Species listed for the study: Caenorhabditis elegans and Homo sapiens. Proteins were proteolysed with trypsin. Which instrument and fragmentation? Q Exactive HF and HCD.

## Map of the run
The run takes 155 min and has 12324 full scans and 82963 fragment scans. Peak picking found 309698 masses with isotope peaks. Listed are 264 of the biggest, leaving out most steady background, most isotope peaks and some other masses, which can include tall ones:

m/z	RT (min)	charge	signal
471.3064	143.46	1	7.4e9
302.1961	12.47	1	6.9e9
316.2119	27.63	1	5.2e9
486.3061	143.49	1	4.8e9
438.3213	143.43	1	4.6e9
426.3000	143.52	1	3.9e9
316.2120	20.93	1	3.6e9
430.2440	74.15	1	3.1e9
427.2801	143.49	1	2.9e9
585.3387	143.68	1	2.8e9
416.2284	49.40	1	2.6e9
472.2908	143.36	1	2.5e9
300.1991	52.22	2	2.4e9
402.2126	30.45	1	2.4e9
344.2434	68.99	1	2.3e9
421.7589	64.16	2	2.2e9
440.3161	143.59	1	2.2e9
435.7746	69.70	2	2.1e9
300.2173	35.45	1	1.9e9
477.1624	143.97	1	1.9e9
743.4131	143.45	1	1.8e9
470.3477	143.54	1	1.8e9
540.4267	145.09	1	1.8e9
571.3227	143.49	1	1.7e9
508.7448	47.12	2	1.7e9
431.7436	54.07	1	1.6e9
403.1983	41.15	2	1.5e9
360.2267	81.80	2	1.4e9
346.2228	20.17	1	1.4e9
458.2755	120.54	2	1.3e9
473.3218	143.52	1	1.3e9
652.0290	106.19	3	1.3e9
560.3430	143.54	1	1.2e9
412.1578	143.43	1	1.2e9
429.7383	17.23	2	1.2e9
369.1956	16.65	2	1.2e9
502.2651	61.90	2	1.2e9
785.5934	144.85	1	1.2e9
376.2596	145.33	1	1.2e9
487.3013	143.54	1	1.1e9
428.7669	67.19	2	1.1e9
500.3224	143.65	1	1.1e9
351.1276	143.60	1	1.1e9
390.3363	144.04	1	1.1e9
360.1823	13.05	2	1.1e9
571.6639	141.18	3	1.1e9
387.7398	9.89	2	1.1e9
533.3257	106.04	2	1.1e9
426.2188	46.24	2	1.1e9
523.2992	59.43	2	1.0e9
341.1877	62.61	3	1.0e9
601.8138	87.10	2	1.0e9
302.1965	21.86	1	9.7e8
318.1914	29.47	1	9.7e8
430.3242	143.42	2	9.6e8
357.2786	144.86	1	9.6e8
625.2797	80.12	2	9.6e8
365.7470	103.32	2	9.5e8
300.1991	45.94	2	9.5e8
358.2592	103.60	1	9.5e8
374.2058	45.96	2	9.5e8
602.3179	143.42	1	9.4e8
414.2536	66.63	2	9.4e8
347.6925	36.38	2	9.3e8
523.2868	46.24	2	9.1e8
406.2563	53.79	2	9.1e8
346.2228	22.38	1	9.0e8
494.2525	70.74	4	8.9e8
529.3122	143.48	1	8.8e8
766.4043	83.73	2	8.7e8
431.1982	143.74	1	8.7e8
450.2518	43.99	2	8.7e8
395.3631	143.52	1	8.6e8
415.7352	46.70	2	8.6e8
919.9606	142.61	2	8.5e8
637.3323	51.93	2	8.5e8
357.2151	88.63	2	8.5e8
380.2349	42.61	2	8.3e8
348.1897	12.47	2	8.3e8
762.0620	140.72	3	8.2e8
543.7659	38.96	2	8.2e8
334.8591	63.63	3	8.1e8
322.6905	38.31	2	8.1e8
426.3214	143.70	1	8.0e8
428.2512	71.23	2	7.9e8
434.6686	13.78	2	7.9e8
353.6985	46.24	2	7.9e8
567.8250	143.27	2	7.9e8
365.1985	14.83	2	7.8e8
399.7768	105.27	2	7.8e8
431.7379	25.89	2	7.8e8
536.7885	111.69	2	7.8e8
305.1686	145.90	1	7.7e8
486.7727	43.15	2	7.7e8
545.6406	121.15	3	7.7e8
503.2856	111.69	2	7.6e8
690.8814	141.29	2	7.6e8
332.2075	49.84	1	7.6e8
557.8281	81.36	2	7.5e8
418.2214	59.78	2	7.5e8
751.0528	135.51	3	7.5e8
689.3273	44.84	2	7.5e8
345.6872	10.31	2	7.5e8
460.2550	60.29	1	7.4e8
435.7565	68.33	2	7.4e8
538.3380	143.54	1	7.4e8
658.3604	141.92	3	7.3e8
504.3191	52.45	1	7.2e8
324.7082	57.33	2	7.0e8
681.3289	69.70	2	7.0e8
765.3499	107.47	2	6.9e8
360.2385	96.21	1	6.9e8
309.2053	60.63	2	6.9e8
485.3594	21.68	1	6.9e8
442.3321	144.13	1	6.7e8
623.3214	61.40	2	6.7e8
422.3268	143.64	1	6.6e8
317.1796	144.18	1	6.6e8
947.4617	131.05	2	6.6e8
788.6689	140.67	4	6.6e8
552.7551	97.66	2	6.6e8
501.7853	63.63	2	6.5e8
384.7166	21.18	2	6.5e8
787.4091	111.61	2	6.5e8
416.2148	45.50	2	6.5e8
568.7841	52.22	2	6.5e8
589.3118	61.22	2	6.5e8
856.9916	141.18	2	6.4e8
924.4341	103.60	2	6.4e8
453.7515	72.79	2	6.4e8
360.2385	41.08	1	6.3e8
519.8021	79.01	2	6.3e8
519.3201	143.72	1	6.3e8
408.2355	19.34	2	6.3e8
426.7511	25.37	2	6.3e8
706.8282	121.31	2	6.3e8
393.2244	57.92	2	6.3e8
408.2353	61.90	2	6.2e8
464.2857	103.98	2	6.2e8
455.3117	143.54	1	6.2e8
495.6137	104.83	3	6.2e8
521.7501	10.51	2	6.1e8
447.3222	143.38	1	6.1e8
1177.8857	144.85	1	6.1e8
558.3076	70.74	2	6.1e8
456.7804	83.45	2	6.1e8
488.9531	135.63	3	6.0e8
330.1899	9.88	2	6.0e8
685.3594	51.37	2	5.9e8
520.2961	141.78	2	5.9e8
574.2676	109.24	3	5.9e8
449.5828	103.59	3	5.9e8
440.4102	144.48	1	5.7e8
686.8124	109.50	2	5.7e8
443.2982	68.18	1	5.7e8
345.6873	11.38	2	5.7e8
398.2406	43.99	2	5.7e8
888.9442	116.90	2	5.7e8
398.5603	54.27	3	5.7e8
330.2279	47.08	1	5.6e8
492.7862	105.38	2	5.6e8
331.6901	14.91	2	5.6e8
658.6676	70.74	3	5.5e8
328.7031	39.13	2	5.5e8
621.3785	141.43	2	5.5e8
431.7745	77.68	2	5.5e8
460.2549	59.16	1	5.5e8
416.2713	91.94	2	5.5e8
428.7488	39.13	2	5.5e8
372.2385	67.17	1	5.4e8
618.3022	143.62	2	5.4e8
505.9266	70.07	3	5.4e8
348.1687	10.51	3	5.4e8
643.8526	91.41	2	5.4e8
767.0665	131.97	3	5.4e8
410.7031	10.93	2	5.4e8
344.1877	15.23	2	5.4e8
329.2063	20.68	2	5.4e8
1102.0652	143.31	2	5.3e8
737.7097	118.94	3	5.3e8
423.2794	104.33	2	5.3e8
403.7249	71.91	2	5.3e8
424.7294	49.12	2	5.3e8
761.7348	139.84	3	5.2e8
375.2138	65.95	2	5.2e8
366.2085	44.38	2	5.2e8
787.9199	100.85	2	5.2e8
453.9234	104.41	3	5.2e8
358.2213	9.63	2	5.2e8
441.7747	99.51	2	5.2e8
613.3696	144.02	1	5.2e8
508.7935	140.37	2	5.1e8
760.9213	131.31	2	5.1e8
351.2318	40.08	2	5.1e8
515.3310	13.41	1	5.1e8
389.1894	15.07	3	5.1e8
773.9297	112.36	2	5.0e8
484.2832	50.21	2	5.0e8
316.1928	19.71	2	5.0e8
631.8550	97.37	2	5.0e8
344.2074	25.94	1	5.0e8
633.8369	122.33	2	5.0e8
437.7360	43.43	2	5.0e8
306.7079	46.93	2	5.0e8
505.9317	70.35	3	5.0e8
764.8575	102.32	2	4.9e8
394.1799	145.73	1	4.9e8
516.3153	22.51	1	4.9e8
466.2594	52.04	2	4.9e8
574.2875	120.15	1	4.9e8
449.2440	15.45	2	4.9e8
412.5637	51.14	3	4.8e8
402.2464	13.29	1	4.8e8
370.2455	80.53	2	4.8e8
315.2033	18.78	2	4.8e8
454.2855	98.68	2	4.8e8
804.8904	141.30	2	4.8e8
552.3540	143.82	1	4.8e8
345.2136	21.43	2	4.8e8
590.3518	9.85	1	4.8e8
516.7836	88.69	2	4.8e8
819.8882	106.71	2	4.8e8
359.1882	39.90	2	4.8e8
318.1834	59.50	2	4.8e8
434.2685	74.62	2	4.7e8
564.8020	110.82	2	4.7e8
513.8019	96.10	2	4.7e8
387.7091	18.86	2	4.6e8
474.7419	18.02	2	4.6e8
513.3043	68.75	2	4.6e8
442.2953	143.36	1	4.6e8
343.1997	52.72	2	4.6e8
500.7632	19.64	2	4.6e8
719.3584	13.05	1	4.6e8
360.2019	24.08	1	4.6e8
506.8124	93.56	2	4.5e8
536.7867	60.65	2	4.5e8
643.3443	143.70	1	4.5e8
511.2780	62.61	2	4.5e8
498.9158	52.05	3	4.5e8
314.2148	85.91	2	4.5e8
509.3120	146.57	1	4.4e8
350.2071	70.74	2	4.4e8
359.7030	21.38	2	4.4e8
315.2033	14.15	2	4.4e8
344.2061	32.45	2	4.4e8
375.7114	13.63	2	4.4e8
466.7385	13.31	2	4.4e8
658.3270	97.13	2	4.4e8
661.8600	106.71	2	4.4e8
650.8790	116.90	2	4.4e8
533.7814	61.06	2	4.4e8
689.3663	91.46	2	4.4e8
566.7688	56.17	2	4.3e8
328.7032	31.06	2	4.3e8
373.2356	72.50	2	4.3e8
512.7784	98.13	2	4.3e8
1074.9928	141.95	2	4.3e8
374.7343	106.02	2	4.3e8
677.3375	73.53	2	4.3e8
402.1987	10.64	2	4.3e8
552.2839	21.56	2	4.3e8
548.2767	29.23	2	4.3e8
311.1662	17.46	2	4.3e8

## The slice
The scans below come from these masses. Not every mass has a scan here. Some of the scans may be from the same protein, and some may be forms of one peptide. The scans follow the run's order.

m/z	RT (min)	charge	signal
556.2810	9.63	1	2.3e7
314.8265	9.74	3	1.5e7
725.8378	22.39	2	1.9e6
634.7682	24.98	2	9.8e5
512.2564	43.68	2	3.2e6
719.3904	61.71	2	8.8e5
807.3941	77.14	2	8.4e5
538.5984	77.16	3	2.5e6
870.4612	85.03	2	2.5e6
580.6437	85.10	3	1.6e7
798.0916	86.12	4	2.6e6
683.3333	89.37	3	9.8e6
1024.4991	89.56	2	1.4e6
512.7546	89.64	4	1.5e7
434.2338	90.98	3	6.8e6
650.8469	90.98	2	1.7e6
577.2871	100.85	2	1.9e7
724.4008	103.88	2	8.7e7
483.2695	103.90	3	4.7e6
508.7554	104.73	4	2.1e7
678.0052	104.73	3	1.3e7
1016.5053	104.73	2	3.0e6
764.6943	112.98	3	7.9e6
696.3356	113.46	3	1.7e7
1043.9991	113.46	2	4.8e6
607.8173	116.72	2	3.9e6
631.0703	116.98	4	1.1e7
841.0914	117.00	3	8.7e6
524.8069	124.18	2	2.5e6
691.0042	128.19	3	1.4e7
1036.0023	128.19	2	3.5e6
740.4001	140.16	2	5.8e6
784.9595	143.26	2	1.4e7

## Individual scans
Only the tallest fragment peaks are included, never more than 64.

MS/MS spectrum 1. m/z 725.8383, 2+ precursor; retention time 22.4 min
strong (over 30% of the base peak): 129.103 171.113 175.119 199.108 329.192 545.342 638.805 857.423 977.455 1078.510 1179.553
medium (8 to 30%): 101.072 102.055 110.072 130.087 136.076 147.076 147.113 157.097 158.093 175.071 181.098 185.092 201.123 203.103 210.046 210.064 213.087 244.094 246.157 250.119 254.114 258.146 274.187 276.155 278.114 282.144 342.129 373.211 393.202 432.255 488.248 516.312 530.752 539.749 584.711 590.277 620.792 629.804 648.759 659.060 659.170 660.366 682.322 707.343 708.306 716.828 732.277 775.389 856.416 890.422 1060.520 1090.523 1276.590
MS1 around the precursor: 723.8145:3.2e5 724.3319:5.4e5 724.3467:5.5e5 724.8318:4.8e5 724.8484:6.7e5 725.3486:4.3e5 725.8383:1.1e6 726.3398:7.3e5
Peptide call: SSPTTSDDDIREK, 0.99
Source protein: Protein lin-28 (lin-28, P92186)
Fragment matches: immonium E (102.055); y1-H2O (129.103); y1-NH3 (130.087); a2 (147.076); y1 (147.113); SP-CO internal (157.097); PT-CO internal (171.113); b2 (175.071); PT-H2O internal (181.098); SP internal (185.092); PT internal (199.108); TT internal (203.103); b3-H2O (254.114); y2-H2O (258.146); y2 (276.155); y3 (432.255); y9-H2O^2 (530.752); y9^2 (539.749); y4 (545.342); y10^2 (590.277); y11-H2O^2 (629.804); y11^2 (638.805); y5 (660.366); y12^2 (682.322); p-H2O^2 (716.828); y6 (775.389); y7 (890.422); y8 (977.455); y9 (1078.510); y10 (1179.553); y11 (1276.590)

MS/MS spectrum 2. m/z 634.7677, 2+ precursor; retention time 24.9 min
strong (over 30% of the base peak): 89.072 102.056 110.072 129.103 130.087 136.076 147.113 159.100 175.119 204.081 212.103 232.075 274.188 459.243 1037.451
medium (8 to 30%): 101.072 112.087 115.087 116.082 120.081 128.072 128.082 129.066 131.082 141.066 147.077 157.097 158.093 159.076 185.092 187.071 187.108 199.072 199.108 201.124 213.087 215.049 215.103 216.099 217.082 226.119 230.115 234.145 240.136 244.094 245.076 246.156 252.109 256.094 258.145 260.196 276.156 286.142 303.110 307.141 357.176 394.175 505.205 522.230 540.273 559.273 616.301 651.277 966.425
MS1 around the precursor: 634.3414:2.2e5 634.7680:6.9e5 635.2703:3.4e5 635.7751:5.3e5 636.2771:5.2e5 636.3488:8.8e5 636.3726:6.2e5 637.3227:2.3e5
Peptide call: AC[Carbamidomethyl]ASDIEQSC[Carbamidomethyl]K, 0.99
Source protein: Golgi apparatus protein 1 homolog (F14E5.2, Q19459)
Fragment matches: immonium Q (101.072); immonium E (102.056); y1-H2O (129.103); y1-NH3 (130.087); y1 (147.113); a2 (204.081); b2 (232.075); b3 (303.110); y2 (307.141); y3 (394.175); y4-NH3 (505.205); y4 (522.230); y5 (651.277); y8 (966.425); y9 (1037.451)

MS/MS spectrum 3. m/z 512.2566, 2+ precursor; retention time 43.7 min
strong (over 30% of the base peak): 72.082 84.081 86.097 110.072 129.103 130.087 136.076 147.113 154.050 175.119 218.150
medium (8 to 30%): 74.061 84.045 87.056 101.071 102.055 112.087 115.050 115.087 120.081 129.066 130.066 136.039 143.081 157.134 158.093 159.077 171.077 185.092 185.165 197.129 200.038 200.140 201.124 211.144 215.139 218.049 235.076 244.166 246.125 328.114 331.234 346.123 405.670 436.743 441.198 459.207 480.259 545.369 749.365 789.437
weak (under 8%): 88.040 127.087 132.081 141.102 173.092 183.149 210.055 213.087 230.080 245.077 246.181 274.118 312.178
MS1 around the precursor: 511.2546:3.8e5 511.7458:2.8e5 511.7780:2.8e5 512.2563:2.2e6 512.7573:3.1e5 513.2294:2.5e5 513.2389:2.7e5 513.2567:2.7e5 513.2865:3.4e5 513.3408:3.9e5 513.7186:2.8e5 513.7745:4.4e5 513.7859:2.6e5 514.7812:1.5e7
Peptide call: SM[Oxidation]DETLIAK, 0.99
Source protein: Serine/threonine-protein phosphatase 6 regulatory subunit (saps-1, B2D6K9)
Fragment matches: immonium T (74.061); immonium E-H2O (84.045); immonium K-NH3 (84.081); immonium L/I (86.097); immonium D (88.040); immonium E (102.055); y1-H2O (129.103); y1-NH3 (130.087); y1 (147.113); b2-CH4SO (171.077); y2-H2O (200.140); y2-NH3 (201.124); y2 (218.150); b2 (235.076); DET-H2O internal (328.114); y3 (331.234); DET internal (346.123); DETL internal (459.207); p-CH4SO^2 (480.259); y5 (545.369); y7 (789.437)

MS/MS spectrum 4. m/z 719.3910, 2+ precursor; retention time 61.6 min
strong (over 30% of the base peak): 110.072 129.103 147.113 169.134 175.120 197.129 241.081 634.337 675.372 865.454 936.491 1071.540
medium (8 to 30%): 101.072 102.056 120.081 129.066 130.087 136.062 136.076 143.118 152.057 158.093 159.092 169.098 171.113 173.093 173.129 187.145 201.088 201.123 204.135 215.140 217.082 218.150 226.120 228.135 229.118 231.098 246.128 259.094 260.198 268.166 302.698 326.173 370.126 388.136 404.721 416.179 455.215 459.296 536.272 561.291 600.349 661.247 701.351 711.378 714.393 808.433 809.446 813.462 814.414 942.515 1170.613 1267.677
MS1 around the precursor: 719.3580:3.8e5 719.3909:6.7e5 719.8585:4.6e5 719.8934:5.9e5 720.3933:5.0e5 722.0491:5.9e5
Peptide call: GIPVEEVNPREAK, 0.99
Source protein: Sodium/potassium-transporting ATPase subunit alpha (eat-6, P90735)
Fragment matches: immonium E (102.056); y1-H2O (129.103); y1-NH3 (130.087); a2 (143.118); y1 (147.113); b2 (171.113); y2-NH3 (201.123); y2 (218.150); b3 (268.166); PVE internal (326.173); PVEE internal (455.215); y9^2 (536.272); y5 (600.349); y11^2 (634.337); y6 (714.393); y7 (813.462); y8 (942.515); y9 (1071.540); y10 (1170.613); y11 (1267.677)

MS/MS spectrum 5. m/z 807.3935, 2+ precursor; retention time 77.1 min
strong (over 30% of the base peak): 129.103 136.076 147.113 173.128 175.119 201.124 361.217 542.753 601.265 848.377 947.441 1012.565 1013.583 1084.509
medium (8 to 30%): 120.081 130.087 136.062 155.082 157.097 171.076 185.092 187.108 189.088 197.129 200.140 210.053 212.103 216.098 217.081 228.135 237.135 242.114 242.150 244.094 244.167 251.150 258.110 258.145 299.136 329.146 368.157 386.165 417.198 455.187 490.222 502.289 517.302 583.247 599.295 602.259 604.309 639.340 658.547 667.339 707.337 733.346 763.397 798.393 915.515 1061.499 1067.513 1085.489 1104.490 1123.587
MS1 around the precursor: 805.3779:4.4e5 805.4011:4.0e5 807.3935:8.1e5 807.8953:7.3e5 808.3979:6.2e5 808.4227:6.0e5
Peptide call: SLTDLHVDEQDSVR, 0.99
Source protein: Probable serine/threonine-protein phosphatase PP2A regulatory subunit (paa-1, Q09543)
Fragment matches: a2 (173.128); y1 (175.119); b2 (201.124); y3 (361.217); b4 (417.198); y9^2 (542.753); y10^2 (599.295); y5 (604.309); b6 (667.339); y12^2 (707.337); y6 (733.346); p-H2O^2 (798.393); y7 (848.377); y8 (947.441); y9 (1084.509)

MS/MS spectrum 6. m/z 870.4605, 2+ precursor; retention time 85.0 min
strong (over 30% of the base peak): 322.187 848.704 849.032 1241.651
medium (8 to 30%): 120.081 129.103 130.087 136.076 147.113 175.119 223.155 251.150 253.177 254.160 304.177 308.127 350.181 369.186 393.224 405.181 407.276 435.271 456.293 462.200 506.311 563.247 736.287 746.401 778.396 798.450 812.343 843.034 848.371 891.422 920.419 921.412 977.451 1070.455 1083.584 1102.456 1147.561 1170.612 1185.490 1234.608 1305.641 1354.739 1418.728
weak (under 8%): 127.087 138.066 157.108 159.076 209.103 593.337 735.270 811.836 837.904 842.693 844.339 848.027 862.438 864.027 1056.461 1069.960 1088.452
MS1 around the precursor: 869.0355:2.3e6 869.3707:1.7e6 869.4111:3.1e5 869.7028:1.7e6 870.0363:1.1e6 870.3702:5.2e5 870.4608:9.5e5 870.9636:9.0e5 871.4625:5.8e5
Peptide call: IAHLASGLDTGM[Oxidation]TPIAR, 0.99
Source protein: Sodium/potassium-transporting ATPase subunit alpha (eat-6, P90735)
Fragment matches: y1-H2O (157.108); y1 (175.119); b3-H2O (304.177); b3 (322.187); AHLA internal (393.224); a4 (407.276); b4 (435.271); y4 (456.293); b5 (506.311); b6 (593.337); y15-CH4SO^2 (746.401); y15^2 (778.396); y8-CH4SO (798.450); y8 (862.438); y11-CH4SO (1083.584); y12-CH4SO (1170.612); y12 (1234.608); y13-CH4SO (1241.651); y13 (1305.641); y14 (1418.728)

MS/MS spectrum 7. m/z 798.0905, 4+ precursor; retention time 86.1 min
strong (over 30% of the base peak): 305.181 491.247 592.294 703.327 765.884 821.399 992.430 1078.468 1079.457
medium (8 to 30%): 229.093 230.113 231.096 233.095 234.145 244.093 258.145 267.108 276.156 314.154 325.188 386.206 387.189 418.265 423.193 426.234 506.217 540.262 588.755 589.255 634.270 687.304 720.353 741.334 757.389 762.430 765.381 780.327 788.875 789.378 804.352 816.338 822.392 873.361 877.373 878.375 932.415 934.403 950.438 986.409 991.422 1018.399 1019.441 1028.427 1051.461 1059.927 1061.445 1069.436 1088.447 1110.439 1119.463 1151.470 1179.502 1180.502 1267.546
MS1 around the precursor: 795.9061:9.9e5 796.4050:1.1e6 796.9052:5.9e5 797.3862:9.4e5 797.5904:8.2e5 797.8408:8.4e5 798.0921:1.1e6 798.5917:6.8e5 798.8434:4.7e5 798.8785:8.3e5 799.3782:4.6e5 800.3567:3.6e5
Peptide call: MTVAHM[Oxidation]WYDETIHEC[Carbamidomethyl]DTTETQTSQEK via the M+2 peak, 0.85 / MTVAHMW[Oxidation]YDETIHEC[Carbamidomethyl]DTTETQTSQEK via the M+2 peak, 0.10
The peaks do not settle the modification site.
Source protein: Sodium/potassium-transporting ATPase subunit alpha (eat-6, P90735)
Fragment matches (top candidate): TQ internal (230.113); ET internal (231.096); b2 (233.095); y2-H2O (258.145); HE internal (267.108); y2 (276.156); b3-H2O (314.154); y3-H2O (386.206); y3-NH3 (387.189); y4 (491.247); b5 (540.262); y5 (592.294); b6 (687.304); y6-NH3 (703.327); y6 (720.353); b13^2 (816.338); y7 (821.399); b7 (873.361); y8-H2O (932.415); y8 (950.438); b16^2 (1018.399); y25^3 (1019.441); b17-H2O^2 (1059.927); b18-H2O^2 (1110.439); b18^2 (1119.463); b9 (1151.470); y11 (1267.546)

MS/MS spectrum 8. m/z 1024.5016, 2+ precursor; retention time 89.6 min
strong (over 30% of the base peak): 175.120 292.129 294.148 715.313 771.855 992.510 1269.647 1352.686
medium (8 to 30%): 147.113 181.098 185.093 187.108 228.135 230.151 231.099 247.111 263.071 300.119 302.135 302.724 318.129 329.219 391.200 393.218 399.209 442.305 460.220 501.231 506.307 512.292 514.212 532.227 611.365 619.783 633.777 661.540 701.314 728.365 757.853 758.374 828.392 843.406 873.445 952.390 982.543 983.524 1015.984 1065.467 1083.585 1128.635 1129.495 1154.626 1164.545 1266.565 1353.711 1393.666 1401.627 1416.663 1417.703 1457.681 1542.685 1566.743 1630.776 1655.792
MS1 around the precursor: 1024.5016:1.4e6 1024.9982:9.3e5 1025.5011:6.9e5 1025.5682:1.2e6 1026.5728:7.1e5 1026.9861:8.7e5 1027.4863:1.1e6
Peptide call: YQVSIHDNGDHYLLVM[Oxidation]K, 0.99
Source protein: Sodium/potassium-transporting ATPase subunit alpha (eat-6, P90735)
Fragment matches: y1 (147.113); y2-CH4SO (230.151); b2 (292.129); y2 (294.148); y3-CH4SO (329.219); b3 (391.200); y3 (393.218); y4-CH4SO (442.305); b4-H2O (460.220); y4 (506.307); b11^2 (633.777); b12^2 (715.313); b6 (728.365); b13^2 (771.855); b14^2 (828.392); b7 (843.406); p-NH3^2 (1015.984); b10 (1129.495); b11 (1266.565); y12 (1457.681); b13 (1542.685); b14 (1655.792)

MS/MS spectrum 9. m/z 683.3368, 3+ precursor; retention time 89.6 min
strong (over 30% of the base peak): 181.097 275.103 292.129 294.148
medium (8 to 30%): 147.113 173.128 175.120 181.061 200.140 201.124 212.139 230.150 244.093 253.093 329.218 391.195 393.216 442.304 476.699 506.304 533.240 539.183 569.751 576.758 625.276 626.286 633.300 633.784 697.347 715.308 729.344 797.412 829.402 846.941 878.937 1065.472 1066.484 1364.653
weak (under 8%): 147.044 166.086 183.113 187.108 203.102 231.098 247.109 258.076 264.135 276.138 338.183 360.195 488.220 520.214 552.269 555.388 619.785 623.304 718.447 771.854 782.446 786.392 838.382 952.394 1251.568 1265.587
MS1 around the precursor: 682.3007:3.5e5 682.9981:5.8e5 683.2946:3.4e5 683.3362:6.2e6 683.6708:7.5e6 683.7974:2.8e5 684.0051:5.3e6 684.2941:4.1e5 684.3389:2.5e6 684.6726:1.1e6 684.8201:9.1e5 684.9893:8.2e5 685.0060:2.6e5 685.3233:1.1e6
Same neutral mass as scan 8, at another charge and at about the same time. Recurring here: that scan's b3, b11^2, b12^2, b13^2, y1, y2, y3 and y4.
Peptide call: YQVSIHDNGDHYLLVM[Oxidation]K, 0.99
Source protein: Sodium/potassium-transporting ATPase subunit alpha (eat-6, P90735)
Fragment matches: y1 (147.113); y2-CH4SO (230.150); a2 (264.135); b2-NH3 (275.103); y2-H2O (276.138); b2 (292.129); y2 (294.148); y3-CH4SO (329.218); SIH internal (338.183); LVM[Oxidation] internal (360.195); b3 (391.195); y3 (393.216); y4-CH4SO (442.304); y4 (506.304); y5-CH4SO (555.388); b11^2 (633.784); y12-CH4SO^2 (697.347); b12^2 (715.308); y6-CH4SO (718.447); y12^2 (729.344); b13^2 (771.854); y6 (782.446); y14^2 (829.402); y15-CH4SO^2 (846.941); y15^2 (878.937)

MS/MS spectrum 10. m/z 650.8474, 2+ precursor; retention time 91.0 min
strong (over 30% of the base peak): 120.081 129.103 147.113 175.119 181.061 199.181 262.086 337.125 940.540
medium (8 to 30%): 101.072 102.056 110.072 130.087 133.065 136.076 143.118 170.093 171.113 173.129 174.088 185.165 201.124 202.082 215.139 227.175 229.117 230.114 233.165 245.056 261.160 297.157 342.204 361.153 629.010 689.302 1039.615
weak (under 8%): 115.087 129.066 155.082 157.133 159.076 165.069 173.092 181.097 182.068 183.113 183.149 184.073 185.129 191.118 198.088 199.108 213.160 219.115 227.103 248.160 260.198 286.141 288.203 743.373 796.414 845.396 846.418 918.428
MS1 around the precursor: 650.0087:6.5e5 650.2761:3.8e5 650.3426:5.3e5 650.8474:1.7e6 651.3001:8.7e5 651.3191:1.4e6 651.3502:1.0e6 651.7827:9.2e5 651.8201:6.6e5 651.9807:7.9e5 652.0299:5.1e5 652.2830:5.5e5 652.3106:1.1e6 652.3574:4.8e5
Peptide call: NM[Oxidation]VPTFALVHR, 0.90
Source protein: Sodium/potassium-transporting ATPase subunit alpha (eat-6, P90735)
Fragment matches: immonium H (110.072); immonium F (120.081); y1 (175.119); b2-CH4SO (198.088); b2-NH3 (245.056); b2 (262.086); b3-CH4SO (297.157); b3 (361.153); b6-NH3 (689.302); y8 (940.540); y9 (1039.615)

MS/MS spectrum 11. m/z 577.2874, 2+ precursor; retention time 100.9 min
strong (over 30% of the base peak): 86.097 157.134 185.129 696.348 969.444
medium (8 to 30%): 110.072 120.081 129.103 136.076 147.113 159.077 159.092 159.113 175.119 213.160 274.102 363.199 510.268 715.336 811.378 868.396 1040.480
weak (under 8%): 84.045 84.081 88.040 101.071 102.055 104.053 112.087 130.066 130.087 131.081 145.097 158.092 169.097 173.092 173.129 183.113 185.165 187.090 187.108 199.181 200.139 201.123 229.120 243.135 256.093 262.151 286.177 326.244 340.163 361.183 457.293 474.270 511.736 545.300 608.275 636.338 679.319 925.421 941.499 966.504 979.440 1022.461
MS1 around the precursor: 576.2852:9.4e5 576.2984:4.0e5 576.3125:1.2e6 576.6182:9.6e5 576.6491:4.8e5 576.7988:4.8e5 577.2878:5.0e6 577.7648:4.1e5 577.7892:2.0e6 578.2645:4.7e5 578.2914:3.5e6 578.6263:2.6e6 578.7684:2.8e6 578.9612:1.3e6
Peptide call: LATGDWFTSR, 0.99
Source protein: Probable serine/threonine-protein phosphatase PP2A regulatory subunit (paa-1, Q09543)
Fragment matches: immonium L/I (86.097); immonium D (88.040); immonium R-NH3 (112.087); immonium F (120.081); TG-CO internal (131.081); AT-CO internal (145.097); a2 (157.134); y1-NH3 (158.092); TG internal (159.077); immonium W (159.092); AT internal (173.092); y1 (175.119); b2 (185.129); TGD-H2O internal (256.093); y2 (262.151); TGD internal (274.102); b3 (286.177); y5-NH3^2 (340.163); y3 (363.199); y4 (510.268); y9-H2O^2 (511.736); y5-NH3 (679.319); y5 (696.348); y6 (811.378); y7 (868.396); y8 (969.444); y9-H2O (1022.461); y9 (1040.480)

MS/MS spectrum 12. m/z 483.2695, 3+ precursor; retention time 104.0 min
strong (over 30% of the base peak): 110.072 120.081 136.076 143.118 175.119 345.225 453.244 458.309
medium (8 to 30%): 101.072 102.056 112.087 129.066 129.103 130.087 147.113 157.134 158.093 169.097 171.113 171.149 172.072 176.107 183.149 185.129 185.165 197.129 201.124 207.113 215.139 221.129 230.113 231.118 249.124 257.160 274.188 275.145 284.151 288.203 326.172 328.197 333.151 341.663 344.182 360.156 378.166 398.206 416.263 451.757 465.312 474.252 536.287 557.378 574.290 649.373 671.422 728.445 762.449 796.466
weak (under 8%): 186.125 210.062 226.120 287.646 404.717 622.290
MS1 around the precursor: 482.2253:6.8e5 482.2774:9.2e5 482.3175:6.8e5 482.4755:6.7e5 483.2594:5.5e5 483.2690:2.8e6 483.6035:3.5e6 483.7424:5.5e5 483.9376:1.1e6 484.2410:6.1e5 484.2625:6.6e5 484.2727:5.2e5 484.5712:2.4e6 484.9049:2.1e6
Peptide call: FTELTQGNVIAVR, 0.99
Source protein: Sodium/potassium-transporting ATPase subunit alpha (eat-6, P90735)
Fragment matches: immonium Q (101.072); immonium E (102.056); immonium R-NH3 (112.087); immonium F (120.081); AV-CO internal (143.118); IA-CO internal (157.134); y1-NH3 (158.093); AV internal (171.113); GN internal (172.072); y1 (175.119); IA internal (185.129); LT-H2O internal (197.129); LT internal (215.139); a2 (221.129); TQ internal (230.113); b2 (249.124); y2-NH3 (257.160); y2 (274.188); TEL-H2O internal (326.172); y3-NH3 (328.197); TEL internal (344.182); y3 (345.225); b3-H2O (360.156); b3 (378.166); y4 (458.309); y5 (557.378); b5-H2O (574.290); y6 (671.422); y7 (728.445)

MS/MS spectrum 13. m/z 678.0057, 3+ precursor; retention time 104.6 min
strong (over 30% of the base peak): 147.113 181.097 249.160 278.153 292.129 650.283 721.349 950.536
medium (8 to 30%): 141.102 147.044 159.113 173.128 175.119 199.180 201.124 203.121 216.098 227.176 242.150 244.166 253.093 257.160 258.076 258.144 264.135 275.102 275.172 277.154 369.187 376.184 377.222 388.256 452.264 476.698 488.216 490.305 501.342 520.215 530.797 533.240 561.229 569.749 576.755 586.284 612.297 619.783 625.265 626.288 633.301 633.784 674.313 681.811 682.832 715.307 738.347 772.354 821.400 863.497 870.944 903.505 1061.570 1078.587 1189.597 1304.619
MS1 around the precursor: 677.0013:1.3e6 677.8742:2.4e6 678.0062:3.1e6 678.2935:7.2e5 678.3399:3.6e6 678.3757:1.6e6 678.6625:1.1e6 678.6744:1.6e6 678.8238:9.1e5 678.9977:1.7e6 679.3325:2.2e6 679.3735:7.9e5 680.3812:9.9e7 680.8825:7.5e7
Compared with scan 9, the neutral mass is about 15.99 Da lighter. The peaks in common include scan 9's b2, b11^2, b12^2 and y1. Shifted by that mass, divided by the ion's charge: scan 9's y2 to 278.153, y3 to 377.222, y4 to 490.305, y12^2 to 721.349, y14^2 to 821.400.
Peptide call: YQVSIHDNGDHYLLVMK, 0.99
Source protein: Sodium/potassium-transporting ATPase subunit alpha (eat-6, P90735)
Fragment matches: y1 (147.113); a2 (264.135); b2-NH3 (275.102); y2 (278.153); b2 (292.129); y3 (377.222); y7^2 (452.264); y4 (490.305); b11-NH3^2 (625.265); b11^2 (633.784); b12^2 (715.307); y12^2 (721.349); y14^2 (821.400); y15^2 (870.944); y7 (903.505); y10 (1189.597); y11 (1304.619)

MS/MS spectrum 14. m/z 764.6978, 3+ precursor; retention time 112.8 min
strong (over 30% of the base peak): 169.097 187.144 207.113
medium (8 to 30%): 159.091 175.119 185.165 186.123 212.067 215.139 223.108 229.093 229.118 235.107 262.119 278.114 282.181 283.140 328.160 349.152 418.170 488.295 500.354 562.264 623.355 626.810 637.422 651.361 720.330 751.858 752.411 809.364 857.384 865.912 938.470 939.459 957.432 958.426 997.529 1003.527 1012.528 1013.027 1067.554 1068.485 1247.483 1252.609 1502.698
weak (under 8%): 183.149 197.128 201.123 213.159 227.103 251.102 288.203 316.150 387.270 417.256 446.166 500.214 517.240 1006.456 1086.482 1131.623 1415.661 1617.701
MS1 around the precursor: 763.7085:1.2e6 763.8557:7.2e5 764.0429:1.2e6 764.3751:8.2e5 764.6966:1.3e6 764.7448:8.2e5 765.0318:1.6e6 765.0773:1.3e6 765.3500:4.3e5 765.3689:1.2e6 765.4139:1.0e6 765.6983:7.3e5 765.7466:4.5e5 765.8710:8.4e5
Peptide call: AYNNVLDSYGQEWTYANRK, 0.99
Source protein: Sodium/potassium-transporting ATPase subunit alpha (eat-6, P90735)
Fragment matches: immonium W (159.091); a2 (207.113); b2 (235.107); LDS internal (316.150); NNV internal (328.160); b3 (349.152); y3 (417.256); b4-NH3 (446.166); y4 (488.295); b5 (562.264); y10^2 (626.810); y5 (651.361); y12^2 (751.858); y6 (752.411); y13^2 (809.364); y14-NH3^2 (857.384); y14^2 (865.912); y7 (938.470); y10 (1252.609); y11 (1415.661); y12 (1502.698); y13 (1617.701)

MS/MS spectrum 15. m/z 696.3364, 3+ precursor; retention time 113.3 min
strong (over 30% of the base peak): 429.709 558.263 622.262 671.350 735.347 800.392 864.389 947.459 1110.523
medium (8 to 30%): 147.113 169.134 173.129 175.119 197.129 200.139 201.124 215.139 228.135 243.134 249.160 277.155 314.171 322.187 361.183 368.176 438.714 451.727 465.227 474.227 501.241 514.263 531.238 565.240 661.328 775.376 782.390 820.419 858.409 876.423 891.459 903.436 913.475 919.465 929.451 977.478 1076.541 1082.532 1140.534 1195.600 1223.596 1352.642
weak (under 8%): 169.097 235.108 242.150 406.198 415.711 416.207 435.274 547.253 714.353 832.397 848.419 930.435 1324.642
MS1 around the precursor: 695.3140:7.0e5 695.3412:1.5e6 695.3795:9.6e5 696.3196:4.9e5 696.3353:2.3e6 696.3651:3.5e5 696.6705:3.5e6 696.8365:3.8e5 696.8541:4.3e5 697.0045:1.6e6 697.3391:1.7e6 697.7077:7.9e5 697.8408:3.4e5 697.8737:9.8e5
Peptide call: LREDFNTAYLELGGM[Oxidation]GER, 0.99
Source protein: Sodium/potassium-transporting ATPase subunit alpha (eat-6, P90735)
Fragment matches: y1 (175.119); LE-CO internal (215.139); LGG internal (228.135); AY internal (235.108); LE internal (243.134); YL-CO internal (249.160); YL internal (277.155); y3 (361.183); y7^2 (368.176); YLE internal (406.198); b7-H2O^2 (429.709); b7^2 (438.714); b8-H2O^2 (465.227); y5-CH4SO (501.241); b4 (514.263); b9-NH3^2 (547.253); y6-CH4SO (558.263); y5 (565.240); y6 (622.262); b5 (661.328); y7-CH4SO (671.350); y7 (735.347); b6 (775.376); y8-CH4SO (800.392); b7-H2O (858.409); y8 (864.389); b7 (876.423); y9-CH4SO (913.475); a8 (919.465); b8-H2O (929.451); b8-NH3 (930.435); b8 (947.459); y9 (977.478); y10-CH4SO (1076.541); a9 (1082.532); b9 (1110.523); y10 (1140.534); b10 (1223.596); b11 (1352.642)

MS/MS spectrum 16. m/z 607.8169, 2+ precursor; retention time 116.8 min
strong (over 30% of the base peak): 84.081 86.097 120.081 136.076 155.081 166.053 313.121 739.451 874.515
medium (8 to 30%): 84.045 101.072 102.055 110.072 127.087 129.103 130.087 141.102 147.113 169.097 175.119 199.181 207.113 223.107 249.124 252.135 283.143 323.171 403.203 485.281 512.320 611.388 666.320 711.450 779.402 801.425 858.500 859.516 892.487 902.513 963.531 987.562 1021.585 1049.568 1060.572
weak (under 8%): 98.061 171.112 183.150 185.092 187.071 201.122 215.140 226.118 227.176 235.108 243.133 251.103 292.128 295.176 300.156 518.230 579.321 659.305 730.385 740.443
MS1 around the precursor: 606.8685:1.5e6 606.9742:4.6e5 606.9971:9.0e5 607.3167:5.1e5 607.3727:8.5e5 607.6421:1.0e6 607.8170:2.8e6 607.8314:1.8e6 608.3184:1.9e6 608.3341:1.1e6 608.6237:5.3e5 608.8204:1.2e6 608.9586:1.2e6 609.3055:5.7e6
Peptide call: RLLEVQYFM[Oxidation], 0.99
Source protein: Golgi apparatus protein 1 homolog (F14E5.2, Q19459)
Fragment matches: immonium E-H2O (84.045); immonium L/I (86.097); immonium Q (101.072); immonium E (102.055); immonium F (120.081); immonium Y (136.076); y1 (166.053); LL-CO internal (199.181); LE-CO internal (215.140); LL internal (227.176); LE internal (243.133); y2-CH4SO (249.124); QY internal (292.128); y2 (313.121); b4 (512.320); b5 (611.388); a6 (711.450); b6 (739.451); a7 (874.515); b7 (902.513); a8 (1021.585); b8 (1049.568)

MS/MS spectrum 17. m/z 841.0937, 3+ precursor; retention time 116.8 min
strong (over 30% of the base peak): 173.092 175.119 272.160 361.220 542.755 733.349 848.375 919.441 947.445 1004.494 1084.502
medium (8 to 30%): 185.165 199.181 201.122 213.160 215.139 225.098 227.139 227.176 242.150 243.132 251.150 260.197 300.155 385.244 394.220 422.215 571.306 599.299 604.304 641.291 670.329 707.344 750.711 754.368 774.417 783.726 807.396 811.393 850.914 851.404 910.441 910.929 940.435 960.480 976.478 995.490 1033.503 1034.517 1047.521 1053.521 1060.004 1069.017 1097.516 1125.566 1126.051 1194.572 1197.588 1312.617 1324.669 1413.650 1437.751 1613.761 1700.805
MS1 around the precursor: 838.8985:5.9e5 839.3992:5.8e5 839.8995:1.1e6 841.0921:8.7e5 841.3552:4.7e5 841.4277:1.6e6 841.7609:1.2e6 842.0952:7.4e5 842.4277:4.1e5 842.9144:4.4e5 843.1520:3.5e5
Against scan 5, the neutral mass is about 907.49 Da heavier. Shared peaks include that scan's y5, y6, y7, y8, y9, y9^2, y10^2 and y12^2. Moved by the same mass: scan 5's b4 to 1324.669 (b13 here).
Peptide call: TAVIEGLHSSLTDLHVDEQDSVR, 0.99
Source protein: Probable serine/threonine-protein phosphatase PP2A regulatory subunit (paa-1, Q09543)
Fragment matches: b2 (173.092); y1 (175.119); VI-CO internal (185.165); SL internal (201.122); VI internal (213.160); LT internal (215.139); HS internal (225.098); IE internal (243.132); LH internal (251.150); b3 (272.160); IEG internal (300.155); y3 (361.220); b4 (385.244); y9^2 (542.755); b6 (571.306); y10^2 (599.299); y5 (604.304); y12^2 (707.344); y6 (733.349); y20^3 (750.711); y21^3 (783.726); y14^2 (807.396); y7 (848.375); y15^2 (850.914); y16-H2O^2 (910.441); y16-NH3^2 (910.929); y16^2 (919.441); y8 (947.445); y18-H2O^2 (995.490); y18^2 (1004.494); y19-H2O^2 (1060.004); y19^2 (1069.017); y9 (1084.502); y20^2 (1125.566); y10 (1197.588); y11 (1312.617); b13 (1324.669); y12 (1413.650); b14 (1437.751); y14 (1613.761); y15 (1700.805)

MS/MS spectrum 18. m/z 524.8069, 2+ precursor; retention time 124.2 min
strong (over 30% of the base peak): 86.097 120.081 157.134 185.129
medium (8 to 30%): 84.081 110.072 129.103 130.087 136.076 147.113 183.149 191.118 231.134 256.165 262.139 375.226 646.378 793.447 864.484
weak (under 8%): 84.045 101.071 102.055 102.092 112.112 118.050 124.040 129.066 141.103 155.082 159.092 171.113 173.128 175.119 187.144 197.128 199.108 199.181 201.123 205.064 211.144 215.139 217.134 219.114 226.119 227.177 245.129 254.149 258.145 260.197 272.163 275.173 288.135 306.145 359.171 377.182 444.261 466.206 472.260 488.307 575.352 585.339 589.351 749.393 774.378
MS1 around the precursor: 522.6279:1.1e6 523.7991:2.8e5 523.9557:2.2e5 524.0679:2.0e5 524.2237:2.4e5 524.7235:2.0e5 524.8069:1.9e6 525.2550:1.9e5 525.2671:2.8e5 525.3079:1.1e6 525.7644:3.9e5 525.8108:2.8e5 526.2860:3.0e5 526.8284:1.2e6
Peptide call: AIAFGTLLDK, 0.99
Source protein: Probable serine/threonine-protein phosphatase PP2A regulatory subunit (paa-1, Q09543)
Fragment matches: immonium K-NH3 (84.081); immonium L/I (86.097); immonium F (120.081); y1-H2O (129.103); y1-NH3 (130.087); y1 (147.113); a2 (157.134); b2 (185.129); TL-CO internal (187.144); AF-CO internal (191.118); TL-H2O internal (197.128); LL-CO internal (199.181); TL internal (215.139); AF internal (219.114); LL internal (227.177); GTL-H2O internal (254.149); b3 (256.165); y2 (262.139); GTL internal (272.163); FGT-H2O internal (288.135); FGT internal (306.145); y3 (375.226); AFGT internal (377.182); y4 (488.307); y5 (589.351); y6 (646.378); y7 (793.447); y8 (864.484)

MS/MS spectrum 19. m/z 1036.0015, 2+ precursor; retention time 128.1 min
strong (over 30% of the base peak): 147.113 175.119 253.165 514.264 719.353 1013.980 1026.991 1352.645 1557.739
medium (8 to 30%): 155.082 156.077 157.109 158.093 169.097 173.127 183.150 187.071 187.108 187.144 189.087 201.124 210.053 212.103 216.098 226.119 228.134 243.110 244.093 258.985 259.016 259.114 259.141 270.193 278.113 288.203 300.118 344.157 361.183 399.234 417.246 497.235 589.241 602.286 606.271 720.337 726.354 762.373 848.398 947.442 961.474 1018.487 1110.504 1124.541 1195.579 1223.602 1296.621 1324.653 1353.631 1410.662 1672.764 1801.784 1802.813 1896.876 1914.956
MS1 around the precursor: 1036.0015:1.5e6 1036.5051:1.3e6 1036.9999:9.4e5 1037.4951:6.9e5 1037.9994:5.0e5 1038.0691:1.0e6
Relative to scan 15, this peptide measures about 16.00 Da lighter. Recurring here: scan 15's b4, b10, b11, y1 and y3. Shifted by that mass: scan 15's y6 to 606.271, y7 to 719.353, y8 to 848.398, y9 to 961.474, y10 to 1124.541.
Peptide call: LREDFNTAYLELGGMGER, 0.99
Source protein: Sodium/potassium-transporting ATPase subunit alpha (eat-6, P90735)
Fragment matches: y1-H2O (157.109); y1-NH3 (158.093); y1 (175.119); GE internal (187.071); NT internal (216.098); LGG internal (228.134); b2-NH3 (253.165); b2 (270.193); y3-NH3 (344.157); y3 (361.183); b3 (399.234); b4-NH3 (497.235); b4 (514.264); y6-NH3 (589.241); y6 (606.271); y7 (719.353); y8 (848.398); y9 (961.474); p-H2O^2 (1026.991); y10 (1124.541); y11 (1195.579); b10 (1223.602); y12 (1296.621); a11 (1324.653); b11 (1352.645); y13 (1410.662); y14 (1557.739); y15 (1672.764); y16 (1801.784); b17 (1896.876)

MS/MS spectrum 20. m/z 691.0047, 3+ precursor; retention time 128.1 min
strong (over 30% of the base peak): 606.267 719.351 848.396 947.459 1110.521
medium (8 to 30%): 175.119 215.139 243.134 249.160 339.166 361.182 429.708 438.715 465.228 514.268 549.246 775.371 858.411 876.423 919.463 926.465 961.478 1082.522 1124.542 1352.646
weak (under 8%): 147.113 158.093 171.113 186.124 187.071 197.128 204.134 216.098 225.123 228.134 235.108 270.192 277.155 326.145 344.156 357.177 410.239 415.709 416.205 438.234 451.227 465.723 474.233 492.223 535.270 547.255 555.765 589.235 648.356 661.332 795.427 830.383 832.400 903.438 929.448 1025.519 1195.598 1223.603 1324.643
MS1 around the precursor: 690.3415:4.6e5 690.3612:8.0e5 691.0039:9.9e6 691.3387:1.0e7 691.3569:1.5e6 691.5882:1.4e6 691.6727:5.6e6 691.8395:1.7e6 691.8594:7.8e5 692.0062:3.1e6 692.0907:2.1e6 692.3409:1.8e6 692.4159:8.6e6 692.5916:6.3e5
The same neutral mass as scan 19, in a different charge state and at about the same time. The peaks in common include scan 19's b11, y1, y3, y6, y7, y8, y9 and y10.
Peptide call: LREDFNTAYLELGGMGER, 0.99
Source protein: Sodium/potassium-transporting ATPase subunit alpha (eat-6, P90735)
Fragment matches: y1-NH3 (158.093); LG internal (171.113); y1 (175.119); GE internal (187.071); LE-CO internal (215.139); NT internal (216.098); LE-H2O internal (225.123); LGG internal (228.134); AY internal (235.108); LE internal (243.134); YL-CO internal (249.160); b2 (270.192); YL internal (277.155); y3-NH3 (344.156); ELGG internal (357.177); y3 (361.182); b7-H2O^2 (429.708); b7^2 (438.715); b8-H2O^2 (465.228); b8-NH3^2 (465.723); b8^2 (474.233); y4 (492.223); b4 (514.268); b9-NH3^2 (547.255); y5 (549.246); b9^2 (555.765); y6-NH3 (589.235); y6 (606.267); b5 (661.332); y7 (719.351); b6 (775.371); y8-H2O (830.383); y8 (848.396); b7-H2O (858.411); b7 (876.423); a8 (919.463); b8-H2O (929.448); b8 (947.459); y9 (961.478); a9 (1082.522); b9 (1110.521); y10 (1124.542); b10 (1223.603); b11 (1352.646)

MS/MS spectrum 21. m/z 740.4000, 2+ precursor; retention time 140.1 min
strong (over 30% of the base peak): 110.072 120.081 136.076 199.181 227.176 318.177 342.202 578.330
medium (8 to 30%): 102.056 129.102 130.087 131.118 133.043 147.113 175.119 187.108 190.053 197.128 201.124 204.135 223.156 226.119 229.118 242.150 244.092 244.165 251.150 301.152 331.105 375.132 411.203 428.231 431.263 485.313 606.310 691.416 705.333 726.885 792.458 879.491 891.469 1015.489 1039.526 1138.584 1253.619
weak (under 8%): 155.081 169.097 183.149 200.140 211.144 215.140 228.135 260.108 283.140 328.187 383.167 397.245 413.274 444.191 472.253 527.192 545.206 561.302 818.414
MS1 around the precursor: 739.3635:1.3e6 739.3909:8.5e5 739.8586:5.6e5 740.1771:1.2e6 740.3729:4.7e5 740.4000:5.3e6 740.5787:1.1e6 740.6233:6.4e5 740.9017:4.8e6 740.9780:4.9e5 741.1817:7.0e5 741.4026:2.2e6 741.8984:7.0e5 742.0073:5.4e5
Peptide call: ILDVC[Carbamidomethyl]STIFLNGK, 0.99
Source protein: Sodium/potassium-transporting ATPase subunit alpha (eat-6, P90735)
Fragment matches: immonium F (120.081); y1-H2O (129.102); y1-NH3 (130.087); immonium C(cam) (133.043); y1 (147.113); y2-NH3 (187.108); TI-H2O internal (197.128); a2 (199.181); LN-CO internal (200.140); LD-CO internal (201.124); y2 (204.135); TI internal (215.140); b2 (227.176); LN internal (228.135); LD internal (229.118); VC[Carbamidomethyl] internal (260.108); y3-NH3 (301.152); y3 (318.177); LDV internal (328.187); b3 (342.202); DVC[Carbamidomethyl] internal (375.132); y4 (431.263); y5-NH3 (561.302); y5 (578.330); y6 (691.416); y7 (792.458); y8 (879.491); y9 (1039.526); y10 (1138.584); y11 (1253.619)

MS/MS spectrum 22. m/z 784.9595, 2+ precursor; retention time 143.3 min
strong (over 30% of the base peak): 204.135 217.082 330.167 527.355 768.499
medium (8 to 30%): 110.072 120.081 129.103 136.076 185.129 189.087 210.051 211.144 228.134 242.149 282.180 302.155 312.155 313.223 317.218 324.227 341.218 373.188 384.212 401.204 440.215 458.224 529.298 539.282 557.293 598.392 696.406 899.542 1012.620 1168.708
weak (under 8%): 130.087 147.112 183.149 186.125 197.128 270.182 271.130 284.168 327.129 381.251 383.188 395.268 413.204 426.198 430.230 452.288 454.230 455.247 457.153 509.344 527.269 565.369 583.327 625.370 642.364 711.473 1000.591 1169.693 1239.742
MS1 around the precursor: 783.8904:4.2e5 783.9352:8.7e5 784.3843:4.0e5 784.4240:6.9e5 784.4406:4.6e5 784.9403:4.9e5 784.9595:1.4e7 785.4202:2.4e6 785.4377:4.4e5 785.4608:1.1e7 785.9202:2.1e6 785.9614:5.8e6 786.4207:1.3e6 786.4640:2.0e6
Peptide call: SELAGVIMGLAPLIGK, 0.99
Source protein: Probable serine/threonine-protein phosphatase PP2A regulatory subunit (paa-1, Q09543)
Fragment matches: y1-H2O (129.103); y1-NH3 (130.087); y1 (147.112); PL-CO internal (183.149); LA internal (185.129); y2-H2O (186.125); a2 (189.087); y2 (204.135); PL internal (211.144); b2 (217.082); AGV internal (228.134); LAG internal (242.149); GVI internal (270.182); LAP internal (282.180); IMG internal (302.155); b3-H2O (312.155); y3 (317.218); PLI internal (324.227); b3 (330.167); LAGV internal (341.218); MGLA internal (373.188); PLIG internal (381.251); b4-H2O (383.188); LAPL internal (395.268); b4 (401.204); a5 (430.230); b5-H2O (440.215); b5 (458.224); y5 (527.355); a6 (529.298); b6-H2O (539.282); b6 (557.293); y6 (598.392); y7 (711.473); y8 (768.499); y9 (899.542); y10 (1012.620); y12 (1168.708); y13 (1239.742)

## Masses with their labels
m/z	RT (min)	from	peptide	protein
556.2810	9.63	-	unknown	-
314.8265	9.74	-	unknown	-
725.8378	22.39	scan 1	SSPTTSDDDIREK	lin-28
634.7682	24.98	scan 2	AC[Carbamidomethyl]ASDIEQSC[Carbamidomethyl]K	F14E5.2
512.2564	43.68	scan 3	SM[Oxidation]DETLIAK	saps-1
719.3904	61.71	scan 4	GIPVEEVNPREAK	eat-6
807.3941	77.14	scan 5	SLTDLHVDEQDSVR	paa-1
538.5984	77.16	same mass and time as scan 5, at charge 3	SLTDLHVDEQDSVR	paa-1
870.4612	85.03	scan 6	IAHLASGLDTGM[Oxidation]TPIAR	eat-6
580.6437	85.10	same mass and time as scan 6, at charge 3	IAHLASGLDTGM[Oxidation]TPIAR	eat-6
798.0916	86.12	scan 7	MTVAHM[Oxidation]WYDETIHEC[Carbamidomethyl]DTTETQTSQEK via the M+2 peak (site uncertain)	eat-6
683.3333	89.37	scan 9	YQVSIHDNGDHYLLVM[Oxidation]K	eat-6
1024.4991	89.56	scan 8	YQVSIHDNGDHYLLVM[Oxidation]K	eat-6
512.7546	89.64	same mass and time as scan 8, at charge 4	YQVSIHDNGDHYLLVM[Oxidation]K	eat-6
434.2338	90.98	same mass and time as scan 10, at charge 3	NM[Oxidation]VPTFALVHR	eat-6
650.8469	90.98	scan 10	NM[Oxidation]VPTFALVHR	eat-6
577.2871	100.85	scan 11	LATGDWFTSR	paa-1
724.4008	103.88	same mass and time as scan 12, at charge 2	FTELTQGNVIAVR	eat-6
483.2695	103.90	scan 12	FTELTQGNVIAVR	eat-6
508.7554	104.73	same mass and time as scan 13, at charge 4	YQVSIHDNGDHYLLVMK	eat-6
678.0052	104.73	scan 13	YQVSIHDNGDHYLLVMK	eat-6
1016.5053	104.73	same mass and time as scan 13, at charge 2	YQVSIHDNGDHYLLVMK	eat-6
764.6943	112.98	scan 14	AYNNVLDSYGQEWTYANRK	eat-6
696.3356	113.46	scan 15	LREDFNTAYLELGGM[Oxidation]GER	eat-6
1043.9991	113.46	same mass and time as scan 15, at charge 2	LREDFNTAYLELGGM[Oxidation]GER	eat-6
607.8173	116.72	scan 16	RLLEVQYFM[Oxidation]	F14E5.2
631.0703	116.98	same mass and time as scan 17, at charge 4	TAVIEGLHSSLTDLHVDEQDSVR	paa-1
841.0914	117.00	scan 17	TAVIEGLHSSLTDLHVDEQDSVR	paa-1
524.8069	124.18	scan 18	AIAFGTLLDK	paa-1
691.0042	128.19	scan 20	LREDFNTAYLELGGMGER	eat-6
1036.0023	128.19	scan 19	LREDFNTAYLELGGMGER	eat-6
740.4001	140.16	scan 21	ILDVC[Carbamidomethyl]STIFLNGK	eat-6
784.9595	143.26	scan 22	SELAGVIMGLAPLIGK	paa-1

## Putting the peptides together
- Scans 2 and 16: 2 peptides of Golgi apparatus protein 1 homolog (F14E5.2, Q19459). These scans cover residues 485-493 and 705-715 of its 1149 residues.
- Scans 4, 6, 7, 8, 9, 10, 12, 13, 14, 15, 19, 20 and 21: 9 peptides of Sodium/potassium-transporting ATPase subunit alpha (eat-6, P90735). These scans cover residues 141-151, 248-264, 364-389, 436-448, 465-481, 487-499, 507-524, 622-634 and 867-885 of its 996 residues.
- Scans 5, 11, 17, 18 and 22: 5 peptides of Probable serine/threonine-protein phosphatase PP2A regulatory subunit (paa-1, Q09543). These scans cover residues 137-146, 201-223, 230-239 and 345-360 of its 590 residues.